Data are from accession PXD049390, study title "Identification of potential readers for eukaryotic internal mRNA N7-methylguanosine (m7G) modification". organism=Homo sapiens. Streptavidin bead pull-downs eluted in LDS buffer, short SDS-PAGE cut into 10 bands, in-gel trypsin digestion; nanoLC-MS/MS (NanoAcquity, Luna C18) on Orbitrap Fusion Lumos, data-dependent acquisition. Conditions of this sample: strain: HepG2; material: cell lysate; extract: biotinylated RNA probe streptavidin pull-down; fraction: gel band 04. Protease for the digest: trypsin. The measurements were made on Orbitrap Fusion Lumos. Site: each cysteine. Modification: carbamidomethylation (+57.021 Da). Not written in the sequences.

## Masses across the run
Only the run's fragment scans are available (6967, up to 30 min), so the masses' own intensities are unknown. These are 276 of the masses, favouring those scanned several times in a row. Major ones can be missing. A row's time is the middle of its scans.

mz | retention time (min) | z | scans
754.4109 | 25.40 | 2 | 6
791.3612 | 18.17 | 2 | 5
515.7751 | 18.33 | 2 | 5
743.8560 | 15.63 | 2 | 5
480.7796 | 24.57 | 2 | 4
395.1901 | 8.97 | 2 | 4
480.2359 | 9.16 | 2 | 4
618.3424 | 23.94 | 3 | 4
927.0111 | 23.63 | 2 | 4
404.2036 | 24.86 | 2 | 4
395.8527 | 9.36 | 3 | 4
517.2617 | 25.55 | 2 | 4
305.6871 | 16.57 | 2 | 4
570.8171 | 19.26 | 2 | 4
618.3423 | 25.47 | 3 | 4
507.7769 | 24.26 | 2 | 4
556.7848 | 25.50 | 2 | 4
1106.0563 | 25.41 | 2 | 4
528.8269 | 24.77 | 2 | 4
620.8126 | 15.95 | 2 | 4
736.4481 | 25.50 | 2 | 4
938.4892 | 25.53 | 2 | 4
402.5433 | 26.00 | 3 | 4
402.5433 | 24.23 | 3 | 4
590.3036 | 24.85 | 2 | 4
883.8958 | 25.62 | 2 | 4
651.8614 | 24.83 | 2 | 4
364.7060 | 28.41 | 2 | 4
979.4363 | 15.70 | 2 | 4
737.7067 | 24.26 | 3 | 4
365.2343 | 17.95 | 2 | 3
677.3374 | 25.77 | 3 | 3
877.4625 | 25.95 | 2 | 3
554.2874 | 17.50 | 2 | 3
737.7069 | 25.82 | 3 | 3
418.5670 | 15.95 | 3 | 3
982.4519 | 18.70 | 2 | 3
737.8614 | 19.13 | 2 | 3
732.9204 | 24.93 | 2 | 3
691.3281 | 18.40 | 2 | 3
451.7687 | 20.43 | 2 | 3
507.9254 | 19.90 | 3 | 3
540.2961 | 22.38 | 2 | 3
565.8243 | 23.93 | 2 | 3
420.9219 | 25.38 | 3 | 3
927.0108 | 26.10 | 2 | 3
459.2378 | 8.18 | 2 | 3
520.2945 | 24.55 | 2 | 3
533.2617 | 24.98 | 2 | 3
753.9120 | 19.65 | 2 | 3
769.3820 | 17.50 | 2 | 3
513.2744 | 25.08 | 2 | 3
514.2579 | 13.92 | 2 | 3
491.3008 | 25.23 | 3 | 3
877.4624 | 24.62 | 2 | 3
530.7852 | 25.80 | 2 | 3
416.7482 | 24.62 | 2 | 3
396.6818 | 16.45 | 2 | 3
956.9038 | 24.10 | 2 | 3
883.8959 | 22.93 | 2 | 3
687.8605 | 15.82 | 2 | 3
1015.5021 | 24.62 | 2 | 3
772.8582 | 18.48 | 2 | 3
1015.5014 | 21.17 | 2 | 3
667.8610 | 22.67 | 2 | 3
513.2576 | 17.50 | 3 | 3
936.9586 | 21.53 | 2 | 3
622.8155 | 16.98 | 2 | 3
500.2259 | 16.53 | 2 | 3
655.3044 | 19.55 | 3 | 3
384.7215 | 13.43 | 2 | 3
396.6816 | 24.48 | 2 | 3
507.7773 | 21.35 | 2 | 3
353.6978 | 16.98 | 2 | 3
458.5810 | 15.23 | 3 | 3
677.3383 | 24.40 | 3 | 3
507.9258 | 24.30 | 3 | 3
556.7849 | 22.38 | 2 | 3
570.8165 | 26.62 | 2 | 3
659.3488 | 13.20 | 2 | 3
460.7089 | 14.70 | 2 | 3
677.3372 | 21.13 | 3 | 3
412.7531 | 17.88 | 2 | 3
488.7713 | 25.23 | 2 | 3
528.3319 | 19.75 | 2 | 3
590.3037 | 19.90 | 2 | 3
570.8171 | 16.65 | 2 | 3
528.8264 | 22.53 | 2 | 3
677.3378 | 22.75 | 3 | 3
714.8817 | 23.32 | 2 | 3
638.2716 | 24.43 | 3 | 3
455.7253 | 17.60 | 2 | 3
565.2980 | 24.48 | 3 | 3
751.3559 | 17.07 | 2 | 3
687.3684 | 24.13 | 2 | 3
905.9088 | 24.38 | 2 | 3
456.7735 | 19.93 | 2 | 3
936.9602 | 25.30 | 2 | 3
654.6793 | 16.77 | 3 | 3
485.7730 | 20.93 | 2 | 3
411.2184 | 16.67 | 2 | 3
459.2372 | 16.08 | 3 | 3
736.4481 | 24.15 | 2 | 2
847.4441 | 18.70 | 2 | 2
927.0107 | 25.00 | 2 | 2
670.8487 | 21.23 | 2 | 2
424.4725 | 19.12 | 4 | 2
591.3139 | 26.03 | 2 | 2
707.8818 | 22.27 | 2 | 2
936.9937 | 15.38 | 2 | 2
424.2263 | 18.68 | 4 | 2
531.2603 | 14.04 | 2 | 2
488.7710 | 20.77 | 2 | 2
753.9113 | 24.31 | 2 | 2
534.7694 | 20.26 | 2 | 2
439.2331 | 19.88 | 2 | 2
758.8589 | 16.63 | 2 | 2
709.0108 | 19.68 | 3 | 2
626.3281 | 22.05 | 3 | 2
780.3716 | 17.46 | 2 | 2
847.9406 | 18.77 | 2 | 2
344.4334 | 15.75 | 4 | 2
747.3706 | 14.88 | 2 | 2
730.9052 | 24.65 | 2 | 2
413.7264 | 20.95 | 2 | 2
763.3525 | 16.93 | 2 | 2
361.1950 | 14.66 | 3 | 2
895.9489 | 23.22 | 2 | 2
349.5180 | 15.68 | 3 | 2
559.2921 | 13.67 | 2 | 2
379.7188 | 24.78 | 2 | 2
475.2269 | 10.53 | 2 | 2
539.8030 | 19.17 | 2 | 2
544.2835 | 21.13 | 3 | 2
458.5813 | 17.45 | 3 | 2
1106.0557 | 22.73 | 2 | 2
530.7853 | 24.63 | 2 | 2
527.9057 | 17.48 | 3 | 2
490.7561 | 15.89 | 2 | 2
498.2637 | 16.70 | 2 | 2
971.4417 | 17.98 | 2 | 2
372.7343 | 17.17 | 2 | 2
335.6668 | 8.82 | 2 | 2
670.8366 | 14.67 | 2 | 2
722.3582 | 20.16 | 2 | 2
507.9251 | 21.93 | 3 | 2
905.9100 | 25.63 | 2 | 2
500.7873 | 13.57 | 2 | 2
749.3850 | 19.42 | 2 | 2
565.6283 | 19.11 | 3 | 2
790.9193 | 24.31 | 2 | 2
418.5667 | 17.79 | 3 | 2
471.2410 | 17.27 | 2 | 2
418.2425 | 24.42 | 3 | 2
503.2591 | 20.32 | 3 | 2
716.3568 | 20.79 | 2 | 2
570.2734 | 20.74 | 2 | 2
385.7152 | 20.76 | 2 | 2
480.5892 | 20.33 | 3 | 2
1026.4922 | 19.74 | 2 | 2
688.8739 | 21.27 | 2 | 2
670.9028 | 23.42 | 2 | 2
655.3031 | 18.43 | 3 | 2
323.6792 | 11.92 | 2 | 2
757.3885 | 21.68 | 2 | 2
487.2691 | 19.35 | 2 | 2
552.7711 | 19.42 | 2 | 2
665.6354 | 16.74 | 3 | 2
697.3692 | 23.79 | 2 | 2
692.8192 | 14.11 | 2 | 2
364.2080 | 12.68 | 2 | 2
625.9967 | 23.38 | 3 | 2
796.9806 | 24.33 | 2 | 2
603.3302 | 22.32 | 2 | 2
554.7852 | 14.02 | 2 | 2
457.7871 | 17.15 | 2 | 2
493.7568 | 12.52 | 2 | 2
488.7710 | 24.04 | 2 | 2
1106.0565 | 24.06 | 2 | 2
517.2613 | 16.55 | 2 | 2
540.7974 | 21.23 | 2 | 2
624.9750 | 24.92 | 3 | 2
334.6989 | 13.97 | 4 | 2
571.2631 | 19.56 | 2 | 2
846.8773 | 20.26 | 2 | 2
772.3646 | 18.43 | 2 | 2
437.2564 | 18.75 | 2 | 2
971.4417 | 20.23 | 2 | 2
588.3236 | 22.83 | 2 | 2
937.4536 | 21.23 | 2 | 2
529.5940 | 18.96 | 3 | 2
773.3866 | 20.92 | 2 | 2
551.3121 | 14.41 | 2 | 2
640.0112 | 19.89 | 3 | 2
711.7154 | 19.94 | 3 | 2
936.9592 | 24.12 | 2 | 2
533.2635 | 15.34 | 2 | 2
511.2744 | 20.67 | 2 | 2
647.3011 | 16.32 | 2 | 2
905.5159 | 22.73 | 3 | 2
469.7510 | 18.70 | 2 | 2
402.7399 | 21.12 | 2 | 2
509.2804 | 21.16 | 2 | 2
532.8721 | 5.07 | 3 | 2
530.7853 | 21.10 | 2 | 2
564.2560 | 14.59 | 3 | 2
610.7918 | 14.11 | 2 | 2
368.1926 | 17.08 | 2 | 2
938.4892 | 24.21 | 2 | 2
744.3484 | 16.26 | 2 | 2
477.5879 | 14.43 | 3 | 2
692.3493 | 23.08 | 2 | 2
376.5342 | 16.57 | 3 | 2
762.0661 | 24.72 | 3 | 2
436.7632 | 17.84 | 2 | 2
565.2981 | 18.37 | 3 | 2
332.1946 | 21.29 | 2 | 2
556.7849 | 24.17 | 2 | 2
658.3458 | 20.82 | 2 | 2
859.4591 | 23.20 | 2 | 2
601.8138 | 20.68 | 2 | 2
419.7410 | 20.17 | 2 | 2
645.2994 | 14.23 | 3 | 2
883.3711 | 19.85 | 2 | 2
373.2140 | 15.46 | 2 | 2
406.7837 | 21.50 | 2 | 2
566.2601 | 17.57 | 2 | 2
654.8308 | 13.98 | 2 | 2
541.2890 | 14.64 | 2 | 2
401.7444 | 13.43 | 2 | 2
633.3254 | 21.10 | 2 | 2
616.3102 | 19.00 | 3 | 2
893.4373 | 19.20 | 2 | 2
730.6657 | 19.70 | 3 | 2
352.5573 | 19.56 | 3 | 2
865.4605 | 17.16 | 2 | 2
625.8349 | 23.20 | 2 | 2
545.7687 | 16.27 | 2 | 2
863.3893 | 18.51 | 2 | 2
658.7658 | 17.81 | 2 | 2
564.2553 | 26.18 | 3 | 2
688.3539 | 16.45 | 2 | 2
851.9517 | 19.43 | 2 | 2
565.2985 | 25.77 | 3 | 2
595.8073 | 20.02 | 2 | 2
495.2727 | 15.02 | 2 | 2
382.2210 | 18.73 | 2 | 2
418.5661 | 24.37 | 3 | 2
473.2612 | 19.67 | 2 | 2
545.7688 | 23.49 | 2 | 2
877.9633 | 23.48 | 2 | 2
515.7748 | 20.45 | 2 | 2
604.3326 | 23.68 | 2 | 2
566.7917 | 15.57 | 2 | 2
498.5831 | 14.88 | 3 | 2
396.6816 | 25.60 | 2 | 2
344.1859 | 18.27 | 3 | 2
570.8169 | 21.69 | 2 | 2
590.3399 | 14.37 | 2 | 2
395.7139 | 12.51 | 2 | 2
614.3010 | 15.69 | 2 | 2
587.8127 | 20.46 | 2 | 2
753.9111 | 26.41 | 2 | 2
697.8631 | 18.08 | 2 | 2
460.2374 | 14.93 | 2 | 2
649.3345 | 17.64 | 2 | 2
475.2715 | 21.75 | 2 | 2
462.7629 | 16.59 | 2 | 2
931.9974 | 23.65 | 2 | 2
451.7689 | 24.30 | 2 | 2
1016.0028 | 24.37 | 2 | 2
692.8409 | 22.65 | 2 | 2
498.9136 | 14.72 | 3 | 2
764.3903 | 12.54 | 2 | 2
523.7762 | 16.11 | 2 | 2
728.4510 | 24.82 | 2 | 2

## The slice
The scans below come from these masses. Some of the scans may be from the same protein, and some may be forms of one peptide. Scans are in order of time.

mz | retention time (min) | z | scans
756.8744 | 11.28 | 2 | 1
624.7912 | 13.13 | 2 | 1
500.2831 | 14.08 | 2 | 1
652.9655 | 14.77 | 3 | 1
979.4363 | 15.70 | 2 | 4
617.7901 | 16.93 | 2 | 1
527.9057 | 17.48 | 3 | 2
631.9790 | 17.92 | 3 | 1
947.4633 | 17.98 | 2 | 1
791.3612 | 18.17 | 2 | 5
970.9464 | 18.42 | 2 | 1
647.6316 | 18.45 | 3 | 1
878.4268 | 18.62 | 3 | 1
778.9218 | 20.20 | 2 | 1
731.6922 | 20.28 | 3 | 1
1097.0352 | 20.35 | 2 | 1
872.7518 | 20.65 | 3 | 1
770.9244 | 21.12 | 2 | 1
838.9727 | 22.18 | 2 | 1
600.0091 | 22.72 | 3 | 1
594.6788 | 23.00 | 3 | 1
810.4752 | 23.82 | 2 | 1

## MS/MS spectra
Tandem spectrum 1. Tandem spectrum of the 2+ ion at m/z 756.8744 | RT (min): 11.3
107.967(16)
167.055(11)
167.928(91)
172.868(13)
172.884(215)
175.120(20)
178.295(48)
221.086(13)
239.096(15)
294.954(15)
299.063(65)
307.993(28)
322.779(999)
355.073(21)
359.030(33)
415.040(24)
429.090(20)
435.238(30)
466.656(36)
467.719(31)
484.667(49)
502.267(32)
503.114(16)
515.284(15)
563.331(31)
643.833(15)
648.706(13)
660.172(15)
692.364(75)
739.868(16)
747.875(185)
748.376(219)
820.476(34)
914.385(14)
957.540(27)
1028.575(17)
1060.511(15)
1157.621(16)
Match: EPEEAHKEKPYR
Estimated confidence: almost certain
Source protein: Polynucleotide 5'-hydroxyl-kinase NOL9 (NOL9, Q5SY16)
Peaks accounted for: y(1) (175.120) | y(3) (435.238) | y(4) (563.331) | y(5) (692.364) | y(6) (820.476) | y(7) (957.540) | y(8) (1028.575) | y(9) (1157.621) | y(10)²⁺ (643.833) | b(9)-H2O (1060.511) | prec-H2O²⁺ (747.875) | prec-NH3²⁺ (748.376)

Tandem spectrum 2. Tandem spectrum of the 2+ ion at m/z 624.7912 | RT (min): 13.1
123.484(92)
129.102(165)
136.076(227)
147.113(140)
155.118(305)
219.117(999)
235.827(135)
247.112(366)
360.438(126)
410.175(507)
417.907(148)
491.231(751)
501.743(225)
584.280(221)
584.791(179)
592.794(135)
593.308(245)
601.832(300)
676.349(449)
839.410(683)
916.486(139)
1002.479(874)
Match: M(+15.99)VYYGKPSCK
Estimated confidence: almost certain
Source protein: Polynucleotide 5'-hydroxyl-kinase NOL9 (NOL9, Q5SY16)
Peaks accounted for: y(1) (147.113) | y(4) (491.231) | y(6) (676.349) | y(7) (839.410) | y(8) (1002.479) | y(8)²⁺ (501.743) | b(2) (247.112) | b(3) (410.175) | y(1)-H2O (129.102) | a(2) (219.117) | prec-CH4SO²⁺ (592.794) | Y immonium (136.076)

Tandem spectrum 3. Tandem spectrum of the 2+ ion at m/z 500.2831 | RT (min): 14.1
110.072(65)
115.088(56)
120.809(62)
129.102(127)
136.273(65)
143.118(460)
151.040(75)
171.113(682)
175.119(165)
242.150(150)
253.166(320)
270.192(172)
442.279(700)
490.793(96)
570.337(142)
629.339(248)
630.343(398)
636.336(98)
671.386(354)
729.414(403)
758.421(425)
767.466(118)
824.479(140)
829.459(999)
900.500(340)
Match: VAASTQPLGR
Estimated confidence: almost certain
Source protein: RING finger protein 214 (RNF214, Q8ND24)
Peaks accounted for: y(1) (175.119) | y(4) (442.279) | y(5) (570.337) | y(6) (671.386) | y(7) (758.421) | y(8) (829.459) | y(9) (900.500) | b(2) (171.113) | b(3) (242.150) | a(2) (143.118)

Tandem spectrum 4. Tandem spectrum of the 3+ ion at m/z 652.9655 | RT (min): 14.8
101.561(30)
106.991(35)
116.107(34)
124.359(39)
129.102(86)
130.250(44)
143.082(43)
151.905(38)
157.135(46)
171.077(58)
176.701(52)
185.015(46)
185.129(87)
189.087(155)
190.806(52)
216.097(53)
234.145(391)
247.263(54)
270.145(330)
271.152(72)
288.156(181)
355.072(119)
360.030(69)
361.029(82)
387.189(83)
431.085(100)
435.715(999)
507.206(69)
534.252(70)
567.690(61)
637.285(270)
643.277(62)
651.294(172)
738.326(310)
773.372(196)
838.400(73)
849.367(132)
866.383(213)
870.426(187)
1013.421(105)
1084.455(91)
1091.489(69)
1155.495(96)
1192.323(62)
Match: STVLTNGEAAM(+15.99)QSSNSESK
Estimated confidence: almost certain
Source protein: ATP-dependent RNA helicase DDX18 (DDX18, Q9NVP1)
Peaks accounted for: y(2) (234.145) | y(6) (651.294) | y(7) (738.326) | y(8) (866.383) | y(9) (1013.421) | y(10) (1084.455) | y(11) (1155.495) | b(2) (189.087) | b(3) (288.156) | y(1)-H2O (129.102) | y(11)-CH4SO (1091.489) | b(2)-H2O (171.077) | b(3)-H2O (270.145) | AA internal (143.082) | TN internal (216.097)

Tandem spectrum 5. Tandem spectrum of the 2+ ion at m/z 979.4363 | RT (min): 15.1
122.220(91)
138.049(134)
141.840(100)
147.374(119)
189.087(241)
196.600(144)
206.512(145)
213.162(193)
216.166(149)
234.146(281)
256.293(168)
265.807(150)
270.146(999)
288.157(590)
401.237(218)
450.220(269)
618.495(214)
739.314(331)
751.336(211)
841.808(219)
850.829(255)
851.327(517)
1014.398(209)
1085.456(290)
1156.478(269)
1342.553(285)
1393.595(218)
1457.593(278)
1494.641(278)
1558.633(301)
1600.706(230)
Relative to scan 4, the neutral mass is about 0.98 Da heavier. The peaks in common include scan 4's b(2), b(3) and y(2). Shifted by that mass: scan 4's y(7) to 739.314, y(9) to 1014.398, y(10) to 1085.456, y(11) to 1156.478.
Match: STVLTNGEAAM(+15.99)QSSN(+0.98)SESK
Estimated confidence: highly likely
Source protein: ATP-dependent RNA helicase DDX18 (DDX18, Q9NVP1)
Peaks accounted for: y(2) (234.146) | y(4) (450.220) | y(7) (739.314) | y(9) (1014.398) | y(10) (1085.456) | y(11) (1156.478) | y(13) (1342.553) | b(2) (189.087) | b(3) (288.157) | b(4) (401.237) | b(3)-H2O (270.146) | VL internal (213.162)

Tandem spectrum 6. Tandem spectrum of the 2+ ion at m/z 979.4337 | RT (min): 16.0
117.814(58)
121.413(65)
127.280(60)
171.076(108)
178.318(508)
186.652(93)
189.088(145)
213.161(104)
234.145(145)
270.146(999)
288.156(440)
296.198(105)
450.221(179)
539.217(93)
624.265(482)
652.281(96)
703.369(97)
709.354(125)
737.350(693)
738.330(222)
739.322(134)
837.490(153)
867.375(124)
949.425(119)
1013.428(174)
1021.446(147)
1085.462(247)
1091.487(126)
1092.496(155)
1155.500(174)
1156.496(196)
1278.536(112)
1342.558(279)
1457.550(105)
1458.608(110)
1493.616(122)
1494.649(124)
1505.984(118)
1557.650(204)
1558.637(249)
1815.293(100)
The same precursor as scan 5. Shared peaks include that scan's b(2), b(3), y(2), y(4), y(7), y(10), y(11) and y(13).
Match: STVLTNGEAAM(+15.99)QSSN(+0.98)SESK
Estimated confidence: highly likely
Competing matches: STVLTNGEAAM(+15.99)Q(+0.98)SSNSESK, less likely
Source protein: ATP-dependent RNA helicase DDX18 (DDX18, Q9NVP1)
Peaks accounted for (first sequence): y(2) (234.145) | y(4) (450.221) | y(6) (652.281) | y(7) (739.322) | y(8) (867.375) | y(10) (1085.462) | y(11) (1156.496) | y(13) (1342.558) | y(15) (1557.650) | b(2) (189.088) | b(3) (288.156) | b(11) (1091.487) | y(10)-CH4SO (1021.446) | b(2)-H2O (171.076) | b(3)-H2O (270.146) | VL internal (213.161) | b(11) isotope (1092.496)

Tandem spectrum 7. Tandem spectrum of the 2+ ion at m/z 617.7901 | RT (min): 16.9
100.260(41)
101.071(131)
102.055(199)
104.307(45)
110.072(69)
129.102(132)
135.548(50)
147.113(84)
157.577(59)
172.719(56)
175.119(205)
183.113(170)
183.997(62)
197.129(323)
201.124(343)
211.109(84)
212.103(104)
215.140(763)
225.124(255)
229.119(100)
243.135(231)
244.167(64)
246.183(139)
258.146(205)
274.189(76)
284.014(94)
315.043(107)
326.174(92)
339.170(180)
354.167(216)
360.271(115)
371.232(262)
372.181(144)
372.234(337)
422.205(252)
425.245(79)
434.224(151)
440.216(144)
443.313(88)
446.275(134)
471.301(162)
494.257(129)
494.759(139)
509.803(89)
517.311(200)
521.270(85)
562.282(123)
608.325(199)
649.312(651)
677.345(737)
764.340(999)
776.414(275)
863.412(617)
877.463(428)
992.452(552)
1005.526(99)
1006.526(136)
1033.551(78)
Match: ELEVDSQCVR
Estimated confidence: almost certain
Source protein: Lysine-specific demethylase 9 (RSBN1, Q5VWQ0)
Peaks accounted for: y(1) (175.119) | y(2) (274.189) | y(3) (434.224) | y(4) (562.282) | y(5) (649.312) | y(6) (764.340) | y(7) (863.412) | y(8) (992.452) | b(2) (243.135) | b(3) (372.181) | b(2)-H2O (225.124) | b(3)-H2O (354.167) | a(1) (102.055) | a(2) (215.140) | EV-CO internal (201.124) | EV-H2O internal (211.109) | EV internal (229.119) | Q immonium (101.071)

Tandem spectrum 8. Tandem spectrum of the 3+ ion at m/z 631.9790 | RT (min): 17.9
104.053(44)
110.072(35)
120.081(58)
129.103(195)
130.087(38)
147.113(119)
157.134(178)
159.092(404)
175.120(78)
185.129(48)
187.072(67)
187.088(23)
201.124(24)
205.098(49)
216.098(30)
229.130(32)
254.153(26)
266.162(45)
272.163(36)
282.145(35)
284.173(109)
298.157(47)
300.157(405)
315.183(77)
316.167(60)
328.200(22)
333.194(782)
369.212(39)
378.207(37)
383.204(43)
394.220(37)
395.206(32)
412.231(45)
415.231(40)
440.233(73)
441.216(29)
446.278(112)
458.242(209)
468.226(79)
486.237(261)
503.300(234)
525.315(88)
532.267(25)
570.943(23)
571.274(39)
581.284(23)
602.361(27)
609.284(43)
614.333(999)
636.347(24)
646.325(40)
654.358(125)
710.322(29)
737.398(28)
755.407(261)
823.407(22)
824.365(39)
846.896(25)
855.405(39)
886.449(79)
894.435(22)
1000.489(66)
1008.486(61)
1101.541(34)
Match: AIKEM(+15.99)GFTNMTEIQHK
Estimated confidence: almost certain
Source protein: ATP-dependent RNA helicase DDX18 (DDX18, Q9NVP1)
Peaks accounted for: y(1) (147.113) | y(2) (284.173) | y(3) (412.231) | y(4) (525.315) | y(5) (654.358) | y(6) (755.407) | y(6)²⁺ (378.207) | y(7) (886.449) | y(8) (1000.489) | y(9) (1101.541) | y(14)²⁺ (855.405) | b(2) (185.129) | b(6) (646.325) | b(8) (894.435) | b(9) (1008.486) | y(1)-H2O (129.103) | y(1)-NH3 (130.087) | y(2)-H2O (266.162) | y(3)-H2O (394.220) | y(3)-NH3 (395.206) | y(5)-H2O (636.347) | y(6)-H2O (737.398) | y(14)-CH4SO²⁺ (823.407) | y(14)-NH3²⁺ (846.896) | a(2) (157.134) | M immonium (104.053) | H immonium (110.072) | F immonium (120.081)

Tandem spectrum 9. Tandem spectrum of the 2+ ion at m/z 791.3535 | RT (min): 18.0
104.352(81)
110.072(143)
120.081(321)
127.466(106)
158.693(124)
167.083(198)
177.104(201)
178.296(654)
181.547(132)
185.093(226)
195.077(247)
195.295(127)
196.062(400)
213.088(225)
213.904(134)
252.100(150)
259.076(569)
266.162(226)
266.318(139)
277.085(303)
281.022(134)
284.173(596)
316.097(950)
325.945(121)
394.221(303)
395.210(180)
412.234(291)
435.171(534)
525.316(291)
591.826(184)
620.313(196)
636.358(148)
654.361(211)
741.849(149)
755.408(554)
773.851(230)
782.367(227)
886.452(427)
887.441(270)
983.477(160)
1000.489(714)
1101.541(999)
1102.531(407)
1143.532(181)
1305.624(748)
Relative to scan 8, the neutral mass is about 312.22 Da lighter. The peaks in common include that scan's y(2), y(3), y(4), y(5), y(6), y(7), y(8) and y(9).
Match: EM(+15.99)GFTNMTEIQHK
Estimated confidence: almost certain
Source protein: ATP-dependent RNA helicase DDX18 (DDX18, Q9NVP1)
Peaks accounted for: y(2) (284.173) | y(3) (412.234) | y(4) (525.316) | y(5) (654.361) | y(6) (755.408) | y(7) (886.452) | y(8) (1000.489) | y(9) (1101.541) | y(11) (1305.624) | b(2) (277.085) | y(2)-H2O (266.162) | y(3)-H2O (394.221) | y(3)-NH3 (395.210) | y(5)-H2O (636.358) | y(8)-NH3 (983.477) | b(2)-CH4SO (213.088) | b(2)-H2O (259.076) | b(3)-H2O (316.097) | H immonium (110.072) | F immonium (120.081)

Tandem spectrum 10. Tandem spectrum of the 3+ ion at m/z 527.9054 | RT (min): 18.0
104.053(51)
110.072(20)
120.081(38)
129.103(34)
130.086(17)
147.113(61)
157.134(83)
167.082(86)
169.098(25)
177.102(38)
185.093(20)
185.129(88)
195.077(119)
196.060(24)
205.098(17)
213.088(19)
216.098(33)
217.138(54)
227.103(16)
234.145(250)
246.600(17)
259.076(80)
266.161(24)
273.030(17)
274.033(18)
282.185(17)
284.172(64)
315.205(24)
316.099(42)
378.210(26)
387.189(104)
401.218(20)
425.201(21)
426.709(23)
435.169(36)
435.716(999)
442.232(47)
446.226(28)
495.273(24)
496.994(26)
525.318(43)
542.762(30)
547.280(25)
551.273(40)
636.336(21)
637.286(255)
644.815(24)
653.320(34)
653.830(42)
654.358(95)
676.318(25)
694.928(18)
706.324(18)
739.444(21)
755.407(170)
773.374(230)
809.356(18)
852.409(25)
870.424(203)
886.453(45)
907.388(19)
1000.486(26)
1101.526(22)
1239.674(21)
Same neutral mass as scan 9, at another charge and at about the same time. Recurring here: that scan's y(2), y(4), y(5), y(6), y(7), y(8) and y(9).
Match: EM(+15.99)GFTNMTEIQHK
Estimated confidence: almost certain
Source protein: ATP-dependent RNA helicase DDX18 (DDX18, Q9NVP1)
Peaks accounted for: y(1) (147.113) | y(2) (284.172) | y(4) (525.318) | y(5) (654.358) | y(6) (755.407) | y(6)²⁺ (378.210) | y(7) (886.453) | y(8) (1000.486) | y(9) (1101.526) | y(9)²⁺ (551.273) | y(11)²⁺ (653.320) | y(1)-H2O (129.103) | y(1)-NH3 (130.086) | y(2)-H2O (266.161) | y(9)-NH3²⁺ (542.762) | y(11)-NH3²⁺ (644.815) | b(2)-CH4SO (213.088) | b(2)-H2O (259.076) | b(3)-H2O (316.099) | M immonium (104.053) | H immonium (110.072) | F immonium (120.081)
Looks chimeric with: IAPPETPDSK [z=2] - b(2) (185.129) | y(2) (234.145) | y(4) (446.226) | y(6) (676.318) | y(7) (773.374) | y(8) (870.424)

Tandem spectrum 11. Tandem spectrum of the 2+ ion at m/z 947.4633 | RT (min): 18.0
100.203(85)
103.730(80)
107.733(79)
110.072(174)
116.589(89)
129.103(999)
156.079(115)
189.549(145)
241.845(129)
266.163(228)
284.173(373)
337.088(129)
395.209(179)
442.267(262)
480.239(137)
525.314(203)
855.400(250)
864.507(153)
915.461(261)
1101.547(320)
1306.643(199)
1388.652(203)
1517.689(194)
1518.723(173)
Same neutral mass as scan 8, at another charge and at about the same time. The peaks in common include scan 8's y(2), y(4), y(9) and y(14)²⁺.
Match: AIKEM(+15.99)GFTNMTEIQHK
Estimated confidence: highly likely
Source protein: ATP-dependent RNA helicase DDX18 (DDX18, Q9NVP1)
Peaks accounted for: y(2) (284.173) | y(4) (525.314) | y(9) (1101.547) | y(14)²⁺ (855.400) | b(4) (442.267) | y(1)-H2O (129.103) | y(2)-H2O (266.163) | y(3)-NH3 (395.209) | prec-CH4SO²⁺ (915.461) | H immonium (110.072)

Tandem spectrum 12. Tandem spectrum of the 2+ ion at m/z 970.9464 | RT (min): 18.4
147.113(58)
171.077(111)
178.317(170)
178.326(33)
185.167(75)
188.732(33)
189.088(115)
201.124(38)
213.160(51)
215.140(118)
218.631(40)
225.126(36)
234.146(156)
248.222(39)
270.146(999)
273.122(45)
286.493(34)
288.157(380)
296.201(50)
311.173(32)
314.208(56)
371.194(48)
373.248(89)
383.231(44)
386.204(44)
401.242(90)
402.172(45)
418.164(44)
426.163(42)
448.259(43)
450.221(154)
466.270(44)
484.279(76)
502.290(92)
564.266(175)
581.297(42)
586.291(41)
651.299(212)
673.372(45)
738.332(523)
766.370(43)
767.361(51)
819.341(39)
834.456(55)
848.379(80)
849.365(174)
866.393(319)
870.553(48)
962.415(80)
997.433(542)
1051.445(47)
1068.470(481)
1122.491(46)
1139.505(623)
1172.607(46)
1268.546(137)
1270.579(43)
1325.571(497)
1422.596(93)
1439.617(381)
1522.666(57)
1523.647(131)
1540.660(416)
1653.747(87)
Compared with scan 4, the neutral mass is about 16.00 Da lighter. Recurring here: scan 4's b(2), b(3), y(2), y(6), y(7) and y(8). Moved by the same mass: that scan's y(9) to 997.433, y(10) to 1068.470, y(11) to 1139.505.
Match: STVLTNGEAAMQSSNSESK
Estimated confidence: almost certain
Source protein: ATP-dependent RNA helicase DDX18 (DDX18, Q9NVP1)
Peaks accounted for: y(1) (147.113) | y(2) (234.146) | y(4) (450.221) | y(5) (564.266) | y(6) (651.299) | y(7) (738.332) | y(8) (866.393) | y(9) (997.433) | y(10) (1068.470) | y(11) (1139.505) | y(12) (1268.546) | y(13) (1325.571) | y(14) (1439.617) | y(15) (1540.660) | y(16) (1653.747) | b(2) (189.088) | b(3) (288.157) | b(4) (401.242) | b(5) (502.290) | y(8)-H2O (848.379) | y(8)-NH3 (849.365) | y(10)-NH3 (1051.445) | y(14)-NH3 (1422.596) | y(15)-H2O (1522.666) | y(15)-NH3 (1523.647) | b(2)-H2O (171.077) | b(3)-H2O (270.146) | b(4)-H2O (383.231) | b(5)-H2O (484.279) | a(4) (373.248) | VL-CO internal (185.167) | TV internal (201.124) | VL internal (213.160) | LT internal (215.140) | TNG internal (273.122) | TVL-H2O internal (296.201) | TVL internal (314.208) | LTNG internal (386.204)

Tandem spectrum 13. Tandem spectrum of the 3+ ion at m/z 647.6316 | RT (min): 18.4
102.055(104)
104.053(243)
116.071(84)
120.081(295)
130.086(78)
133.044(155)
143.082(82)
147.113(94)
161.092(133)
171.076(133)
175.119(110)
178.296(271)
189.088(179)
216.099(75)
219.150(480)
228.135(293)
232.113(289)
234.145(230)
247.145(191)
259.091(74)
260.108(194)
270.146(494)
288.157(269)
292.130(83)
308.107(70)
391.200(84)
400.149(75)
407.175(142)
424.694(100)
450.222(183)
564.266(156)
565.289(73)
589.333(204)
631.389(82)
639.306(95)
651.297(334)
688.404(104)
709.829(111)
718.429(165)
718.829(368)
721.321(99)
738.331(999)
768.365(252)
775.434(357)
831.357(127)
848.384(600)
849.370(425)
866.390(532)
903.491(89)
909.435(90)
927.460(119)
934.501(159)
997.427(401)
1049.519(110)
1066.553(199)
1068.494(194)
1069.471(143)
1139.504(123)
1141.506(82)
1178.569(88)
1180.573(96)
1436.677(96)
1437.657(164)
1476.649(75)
Same neutral mass as scan 12, in a different charge state and at about the same time. Shared peaks include that scan's y(2), y(4), y(5), y(6), y(7), y(8), y(9) and y(11).
Match: STVLTNGEAAMQSSNSESK
Estimated confidence: almost certain
Source protein: ATP-dependent RNA helicase DDX18 (DDX18, Q9NVP1)
Peaks accounted for: y(1) (147.113) | y(2) (234.145) | y(4) (450.222) | y(5) (564.266) | y(6) (651.297) | y(7) (738.331) | y(8) (866.390) | y(9) (997.427) | y(11) (1139.504) | b(2) (189.088) | b(3) (288.157) | y(1)-NH3 (130.086) | y(8)-H2O (848.384) | y(8)-NH3 (849.370) | y(8)-H2O²⁺ (424.694) | b(2)-H2O (171.076) | b(3)-H2O (270.146) | a(2) (161.092) | AA internal (143.082) | TN internal (216.099) | MQ-CO internal (232.113) | MQ internal (260.108) | E immonium (102.055) | M immonium (104.053)

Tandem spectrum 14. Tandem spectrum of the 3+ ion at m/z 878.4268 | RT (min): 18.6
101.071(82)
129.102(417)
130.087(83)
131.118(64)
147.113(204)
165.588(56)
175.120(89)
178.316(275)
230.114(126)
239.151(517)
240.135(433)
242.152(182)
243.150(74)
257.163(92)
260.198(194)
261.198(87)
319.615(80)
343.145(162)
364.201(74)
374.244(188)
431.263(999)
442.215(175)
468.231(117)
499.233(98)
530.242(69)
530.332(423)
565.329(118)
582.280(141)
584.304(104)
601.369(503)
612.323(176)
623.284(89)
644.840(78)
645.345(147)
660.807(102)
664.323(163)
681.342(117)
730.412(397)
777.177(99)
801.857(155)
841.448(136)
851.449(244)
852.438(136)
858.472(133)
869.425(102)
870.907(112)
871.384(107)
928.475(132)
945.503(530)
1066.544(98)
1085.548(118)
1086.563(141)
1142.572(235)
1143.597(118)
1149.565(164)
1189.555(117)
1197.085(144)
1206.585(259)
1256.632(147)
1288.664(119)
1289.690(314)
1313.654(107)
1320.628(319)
Match: QKPMNVGLSETQNGGM(+15.99)SQEAVGNIK
Estimated confidence: almost certain
Source protein: ATP-dependent RNA helicase DDX18 (DDX18, Q9NVP1)
Peaks accounted for: y(1) (147.113) | y(2) (260.198) | y(3) (374.244) | y(4) (431.263) | y(5) (530.332) | y(6) (601.369) | y(7) (730.412) | y(8) (858.472) | y(9) (945.503) | y(11) (1149.565) | y(12) (1206.585) | y(13) (1320.628) | b(2) (257.163) | b(12) (1313.654) | y(1)-H2O (129.102) | y(1)-NH3 (130.087) | y(8)-NH3 (841.448) | y(9)-NH3 (928.475) | y(12)-NH3 (1189.555) | y(13)-CH4SO (1256.632) | b(2)-H2O (239.151) | b(2)-NH3 (240.135) | b(4)-NH3 (468.231) | b(6)-NH3 (681.342) | b(8)-NH3 (851.449) | b(10)-H2O (1066.544) | a(1) (101.071) | TQ internal (230.114) | PMN internal (343.145) | PMNV internal (442.215) | PMNVG internal (499.233) | PMNVGL internal (612.323)

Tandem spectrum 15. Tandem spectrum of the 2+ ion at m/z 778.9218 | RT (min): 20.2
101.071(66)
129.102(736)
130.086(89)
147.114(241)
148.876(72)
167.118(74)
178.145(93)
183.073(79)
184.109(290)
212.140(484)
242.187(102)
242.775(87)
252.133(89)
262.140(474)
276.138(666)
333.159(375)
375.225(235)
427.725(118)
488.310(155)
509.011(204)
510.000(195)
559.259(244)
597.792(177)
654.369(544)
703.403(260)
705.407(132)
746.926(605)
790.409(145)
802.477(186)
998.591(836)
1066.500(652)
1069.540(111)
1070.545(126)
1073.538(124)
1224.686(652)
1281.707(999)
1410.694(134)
Match: M(+15.99)KGPEPVVSQIIDK
Estimated confidence: almost certain
Source protein: Glypican-3 (GPC3, P51654)
Peaks accounted for: y(1) (147.114) | y(2) (262.140) | y(3) (375.225) | y(4) (488.310) | y(6) (703.403) | y(7) (802.477) | y(9) (998.591) | y(11) (1224.686) | y(12) (1281.707) | y(13)²⁺ (705.407) | b(2) (276.138) | b(3) (333.159) | b(5) (559.259) | b(8)²⁺ (427.725) | b(10) (1069.540) | y(1)-H2O (129.102) | y(1)-NH3 (130.086) | b(2)-CH4SO (212.140) | prec-CH4SO²⁺ (746.926) | Q immonium (101.071) | b(10) isotope (1070.545)

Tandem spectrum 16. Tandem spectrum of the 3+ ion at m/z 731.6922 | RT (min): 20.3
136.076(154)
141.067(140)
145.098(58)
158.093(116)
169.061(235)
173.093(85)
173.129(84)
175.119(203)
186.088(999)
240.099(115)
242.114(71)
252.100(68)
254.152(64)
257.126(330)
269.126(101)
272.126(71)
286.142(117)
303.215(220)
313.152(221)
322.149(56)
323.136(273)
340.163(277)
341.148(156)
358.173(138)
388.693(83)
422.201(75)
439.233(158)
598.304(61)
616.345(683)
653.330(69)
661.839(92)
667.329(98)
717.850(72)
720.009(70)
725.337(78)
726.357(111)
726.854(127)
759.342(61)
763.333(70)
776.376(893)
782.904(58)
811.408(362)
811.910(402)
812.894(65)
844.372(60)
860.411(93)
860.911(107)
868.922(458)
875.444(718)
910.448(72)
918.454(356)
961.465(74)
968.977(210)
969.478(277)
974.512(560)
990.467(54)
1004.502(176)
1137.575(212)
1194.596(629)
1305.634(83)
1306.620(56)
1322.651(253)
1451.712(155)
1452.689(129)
Match: ANATVDGLEQGYVVCPSEKR
Estimated confidence: almost certain
Source protein: ATP-dependent RNA helicase DDX18 (DDX18, Q9NVP1)
Peaks accounted for: y(1) (175.119) | y(2) (303.215) | y(5) (616.345) | y(6) (776.376) | y(6)²⁺ (388.693) | y(7) (875.444) | y(8) (974.512) | y(9) (1137.575) | y(10) (1194.596) | y(11) (1322.651) | y(11)²⁺ (661.839) | y(12) (1451.712) | y(12)²⁺ (726.357) | y(13)²⁺ (782.904) | y(14)²⁺ (811.408) | y(15)²⁺ (868.922) | y(16)²⁺ (918.454) | y(17)²⁺ (968.977) | y(18)²⁺ (1004.502) | b(2) (186.088) | b(3) (257.126) | b(4) (358.173) | y(6)-NH3 (759.342) | y(11)-NH3 (1305.634) | y(12)-NH3²⁺ (717.850) | y(15)-NH3²⁺ (860.411) | b(2)-NH3 (169.061) | b(3)-NH3 (240.099) | b(4)-H2O (340.163) | b(4)-NH3 (341.148) | b(5)-H2O (439.233) | a(2) (158.093) | AT-CO internal (145.098) | AT internal (173.093) | VDG internal (272.126) | DGL internal (286.142) | Y immonium (136.076) | y(12)²⁺ isotope (726.854) | y(14)²⁺ isotope (811.910) | y(15)-NH3²⁺ isotope (860.911) | y(17)²⁺ isotope (969.478)

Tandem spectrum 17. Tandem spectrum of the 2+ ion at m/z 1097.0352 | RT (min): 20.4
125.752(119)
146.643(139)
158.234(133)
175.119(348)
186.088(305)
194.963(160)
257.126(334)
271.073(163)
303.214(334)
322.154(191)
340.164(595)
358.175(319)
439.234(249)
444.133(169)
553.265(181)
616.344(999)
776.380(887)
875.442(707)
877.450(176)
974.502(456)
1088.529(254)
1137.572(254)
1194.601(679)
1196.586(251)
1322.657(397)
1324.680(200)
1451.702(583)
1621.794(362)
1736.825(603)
The same neutral mass as scan 16, in a different charge state and at about the same time. The peaks in common include scan 16's y(5), y(6), y(7), y(8), y(9), y(10), y(11) and y(12).
Match: ANATVDGLEQGYVVCPSEKR
Estimated confidence: almost certain
Source protein: ATP-dependent RNA helicase DDX18 (DDX18, Q9NVP1)
Peaks accounted for: y(1) (175.119) | y(2) (303.214) | y(5) (616.344) | y(6) (776.380) | y(7) (875.442) | y(8) (974.502) | y(9) (1137.572) | y(10) (1194.601) | y(11) (1322.657) | y(12) (1451.702) | y(14) (1621.794) | y(15) (1736.825) | b(2) (186.088) | b(3) (257.126) | b(4) (358.175) | b(4)-H2O (340.164) | b(5)-H2O (439.234) | prec-NH3²⁺ (1088.529)

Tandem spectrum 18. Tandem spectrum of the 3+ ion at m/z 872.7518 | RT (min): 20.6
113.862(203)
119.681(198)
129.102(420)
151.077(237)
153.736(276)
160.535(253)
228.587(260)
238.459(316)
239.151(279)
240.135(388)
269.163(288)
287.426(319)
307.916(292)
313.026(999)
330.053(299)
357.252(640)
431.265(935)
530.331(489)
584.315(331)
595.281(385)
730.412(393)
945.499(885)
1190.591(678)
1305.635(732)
Against scan 14, this peptide measures about 17.03 Da lighter. Recurring here: that scan's y(4), y(5), y(7) and y(9). Moved by the same mass: that scan's b(2) to 240.135.
Match: (-17.03)-QKPM(+15.99)NVGLSETQNGGMSQEAVGNIK
Estimated confidence: highly likely
Source protein: ATP-dependent RNA helicase DDX18 (DDX18, Q9NVP1)
Peaks accounted for: y(4) (431.265) | y(5) (530.331) | y(7) (730.412) | y(9) (945.499) | y(12) (1190.591) | b(2) (240.135) | y(1)-H2O (129.102)

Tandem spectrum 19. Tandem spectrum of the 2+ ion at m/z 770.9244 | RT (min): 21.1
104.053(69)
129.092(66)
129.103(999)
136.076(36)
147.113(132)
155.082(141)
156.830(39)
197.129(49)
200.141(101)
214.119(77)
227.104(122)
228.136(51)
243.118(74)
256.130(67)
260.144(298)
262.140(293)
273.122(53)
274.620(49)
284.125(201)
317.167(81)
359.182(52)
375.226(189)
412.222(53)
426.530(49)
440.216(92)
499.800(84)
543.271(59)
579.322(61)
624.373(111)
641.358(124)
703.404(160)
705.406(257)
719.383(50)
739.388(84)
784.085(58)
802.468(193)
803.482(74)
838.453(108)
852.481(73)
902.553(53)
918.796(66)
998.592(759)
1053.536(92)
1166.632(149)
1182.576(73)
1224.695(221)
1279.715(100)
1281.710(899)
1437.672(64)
Relative to scan 15, the neutral mass is about 15.99 Da lighter. Recurring here: scan 15's y(2), y(3), y(6), y(7), y(9), y(11), y(12) and y(13)²⁺. Moved by the same mass: that scan's b(2) to 260.144, b(3) to 317.167, b(10) to 1053.536.
Match: MKGPEPVVSQIIDK
Estimated confidence: almost certain
Source protein: Glypican-3 (GPC3, P51654)
Peaks accounted for: y(1) (147.113) | y(2) (262.140) | y(3) (375.226) | y(6) (703.404) | y(7) (802.468) | y(9) (998.592) | y(9)²⁺ (499.800) | y(11) (1224.695) | y(12) (1281.710) | y(12)²⁺ (641.358) | y(13)²⁺ (705.406) | b(2) (260.144) | b(3) (317.167) | b(7) (739.388) | b(8) (838.453) | b(10) (1053.536) | b(11) (1166.632) | b(12) (1279.715) | y(1)-H2O (129.103) | b(2)-NH3 (243.118) | GP internal (155.082) | PV internal (197.129) | PE internal (227.104) | GPE internal (284.125) | KGPE internal (412.222) | PVVSQI internal (624.373) | M immonium (104.053)

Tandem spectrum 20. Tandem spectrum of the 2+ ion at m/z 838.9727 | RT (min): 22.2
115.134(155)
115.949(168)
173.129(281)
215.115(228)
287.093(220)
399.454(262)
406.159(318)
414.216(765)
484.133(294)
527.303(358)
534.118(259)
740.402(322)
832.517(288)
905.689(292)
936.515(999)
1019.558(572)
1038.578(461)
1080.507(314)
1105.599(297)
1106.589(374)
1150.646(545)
Match: LYHILTPVPPEELR
Estimated confidence: highly likely
Source protein: Polynucleotide 5'-hydroxyl-kinase NOL9 (NOL9, Q5SY16)
Peaks accounted for: y(6) (740.402) | y(8) (936.515) | y(10) (1150.646) | b(3) (414.216) | b(4) (527.303) | y(9)-H2O (1019.558)

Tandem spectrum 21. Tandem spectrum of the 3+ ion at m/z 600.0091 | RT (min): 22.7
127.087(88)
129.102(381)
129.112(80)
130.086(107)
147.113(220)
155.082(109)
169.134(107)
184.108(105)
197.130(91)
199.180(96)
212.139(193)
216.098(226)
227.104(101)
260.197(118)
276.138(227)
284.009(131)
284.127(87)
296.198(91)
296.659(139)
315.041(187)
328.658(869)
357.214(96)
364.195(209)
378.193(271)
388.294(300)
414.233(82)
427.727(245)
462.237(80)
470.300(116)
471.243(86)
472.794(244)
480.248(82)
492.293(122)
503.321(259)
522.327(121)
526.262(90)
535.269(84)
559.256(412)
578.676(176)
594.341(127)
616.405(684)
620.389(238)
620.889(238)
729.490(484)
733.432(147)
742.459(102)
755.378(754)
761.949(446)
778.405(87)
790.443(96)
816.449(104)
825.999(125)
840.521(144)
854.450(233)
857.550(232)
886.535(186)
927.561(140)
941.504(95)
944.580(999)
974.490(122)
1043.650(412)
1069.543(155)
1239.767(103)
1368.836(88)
Relative to scan 15, the neutral mass is about 241.18 Da heavier. The peaks in common include scan 15's b(2), b(5), b(8)²⁺, b(10) and y(1). Shifted by that mass: that scan's y(2) to 503.321 (y(4) here), y(3) to 616.405 (y(5) here), y(4) to 729.490 (y(6) here), y(6) to 944.580 (y(8) here), y(7) to 1043.650 (y(9) here).
Match: M(+15.99)KGPEPVVSQIIDKLK
Estimated confidence: almost certain
Source protein: Glypican-3 (GPC3, P51654)
Peaks accounted for: y(1) (147.113) | y(2) (260.197) | y(3) (388.294) | y(4) (503.321) | y(5) (616.405) | y(6) (729.490) | y(7) (857.550) | y(8) (944.580) | y(8)²⁺ (472.794) | y(9) (1043.650) | y(9)²⁺ (522.327) | y(11) (1239.767) | y(11)²⁺ (620.389) | y(13)²⁺ (733.432) | y(14)²⁺ (761.949) | y(15)²⁺ (825.999) | b(2) (276.138) | b(5) (559.256) | b(6)²⁺ (328.658) | b(7) (755.378) | b(7)²⁺ (378.193) | b(8) (854.450) | b(8)²⁺ (427.727) | b(9)²⁺ (471.243) | b(10) (1069.543) | b(10)²⁺ (535.269) | y(1)-H2O (129.102) | y(1)-NH3 (130.086) | y(7)-NH3 (840.521) | y(8)-NH3 (927.561) | b(2)-CH4SO (212.139) | b(8)-CH4SO (790.443) | b(9)-H2O²⁺ (462.237) | b(10)-H2O²⁺ (526.262) | prec-CH4SO³⁺ (578.676) | prec-NH3³⁺ (594.341) | GP-CO internal (127.087) | GP internal (155.082) | PV-CO internal (169.134) | PV internal (197.130) | SQ internal (216.098) | PE internal (227.104) | GPE internal (284.127) | PVV internal (296.198) | IDK internal (357.214) | IIDK internal (470.300) | y(11)²⁺ isotope (620.889)

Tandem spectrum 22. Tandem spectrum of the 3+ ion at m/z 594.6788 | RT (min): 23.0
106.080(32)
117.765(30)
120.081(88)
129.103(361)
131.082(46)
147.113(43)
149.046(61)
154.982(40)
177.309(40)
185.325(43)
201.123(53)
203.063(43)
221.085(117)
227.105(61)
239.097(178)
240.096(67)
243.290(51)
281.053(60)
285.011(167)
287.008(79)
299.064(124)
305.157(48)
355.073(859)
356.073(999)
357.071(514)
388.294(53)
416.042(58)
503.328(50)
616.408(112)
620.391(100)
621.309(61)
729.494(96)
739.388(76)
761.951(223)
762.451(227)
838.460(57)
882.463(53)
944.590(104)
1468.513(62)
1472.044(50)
Against scan 21, the neutral mass is about 15.99 Da lighter. The peaks in common include that scan's y(1), y(3), y(4), y(5), y(6), y(8), y(11)²⁺ and y(14)²⁺. Shifted by that mass: scan 21's b(7) to 739.388, b(8) to 838.460.
Match: MKGPEPVVSQIIDKLK
Estimated confidence: almost certain
Source protein: Glypican-3 (GPC3, P51654)
Peaks accounted for: y(1) (147.113) | y(3) (388.294) | y(4) (503.328) | y(5) (616.408) | y(6) (729.494) | y(8) (944.590) | y(11)²⁺ (620.391) | y(14)²⁺ (761.951) | b(7) (739.388) | b(8) (838.460) | y(1)-H2O (129.103) | y(14)²⁺ isotope (762.451)

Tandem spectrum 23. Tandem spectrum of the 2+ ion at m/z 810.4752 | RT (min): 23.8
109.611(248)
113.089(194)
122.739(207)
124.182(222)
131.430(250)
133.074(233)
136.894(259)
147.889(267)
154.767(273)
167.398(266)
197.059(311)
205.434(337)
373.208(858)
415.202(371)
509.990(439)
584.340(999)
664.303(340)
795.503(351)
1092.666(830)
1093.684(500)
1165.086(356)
Match: VPAM(+15.99)LPSLLPVLPEK
Estimated confidence: highly likely
Source protein: Transcription initiation factor TFIID subunit 3 (TAF3, Q5VWG9)
Peaks accounted for: y(3) (373.208) | y(7) (795.503) | y(10) (1092.666) | b(4) (415.202)

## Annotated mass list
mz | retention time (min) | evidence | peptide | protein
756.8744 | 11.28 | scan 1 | EPEEAHKEKPYR | NOL9
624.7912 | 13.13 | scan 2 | M(+15.99)VYYGKPSCK | NOL9
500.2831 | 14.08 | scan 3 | VAASTQPLGR | RNF214
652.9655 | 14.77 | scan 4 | STVLTNGEAAM(+15.99)QSSNSESK | DDX18
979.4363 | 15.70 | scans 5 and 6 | STVLTNGEAAM(+15.99)QSSN(+0.98)SESK | DDX18
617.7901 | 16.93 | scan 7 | ELEVDSQCVR | RSBN1
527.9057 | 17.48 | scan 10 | EM(+15.99)GFTNMTEIQHK | DDX18
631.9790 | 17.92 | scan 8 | AIKEM(+15.99)GFTNMTEIQHK | DDX18
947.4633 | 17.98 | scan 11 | AIKEM(+15.99)GFTNMTEIQHK | DDX18
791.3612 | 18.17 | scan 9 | EM(+15.99)GFTNMTEIQHK | DDX18
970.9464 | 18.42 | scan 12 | STVLTNGEAAMQSSNSESK | DDX18
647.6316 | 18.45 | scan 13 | STVLTNGEAAMQSSNSESK | DDX18
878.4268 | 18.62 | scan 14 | QKPMNVGLSETQNGGM(+15.99)SQEAVGNIK | DDX18
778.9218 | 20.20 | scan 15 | M(+15.99)KGPEPVVSQIIDK | GPC3
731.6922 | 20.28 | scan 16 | ANATVDGLEQGYVVCPSEKR | DDX18
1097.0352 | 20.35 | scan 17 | ANATVDGLEQGYVVCPSEKR | DDX18
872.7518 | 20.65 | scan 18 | (-17.03)-QKPM(+15.99)NVGLSETQNGGMSQEAVGNIK | DDX18
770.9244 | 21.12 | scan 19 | MKGPEPVVSQIIDK | GPC3
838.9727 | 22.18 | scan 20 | LYHILTPVPPEELR | NOL9
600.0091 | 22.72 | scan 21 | M(+15.99)KGPEPVVSQIIDKLK | GPC3
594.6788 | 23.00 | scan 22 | MKGPEPVVSQIIDKLK | GPC3
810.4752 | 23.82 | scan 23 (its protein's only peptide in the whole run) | VPAM(+15.99)LPSLLPVLPEK | TAF3 (rests on one peptide)

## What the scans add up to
- Scans 1, 2 and 20: 3 peptides of Polynucleotide 5'-hydroxyl-kinase NOL9 (NOL9, Q5SY16). These scans cover residues 371-380, 620-633 and 682-693 of its 702 residues.
- Scans 4, 5, 6, 8, 9, 10, 11, 12, 13, 14, 16, 17 and 18: 5 peptides of ATP-dependent RNA helicase DDX18 (DDX18, Q9NVP1). These scans cover residues 58-82, 90-108, 193-208 and 393-412 of its 670 residues.
- Scans 15, 19, 21 and 22: 2 peptides of Glypican-3 (GPC3, P51654). These scans cover residues 452-467 of its 580 residues.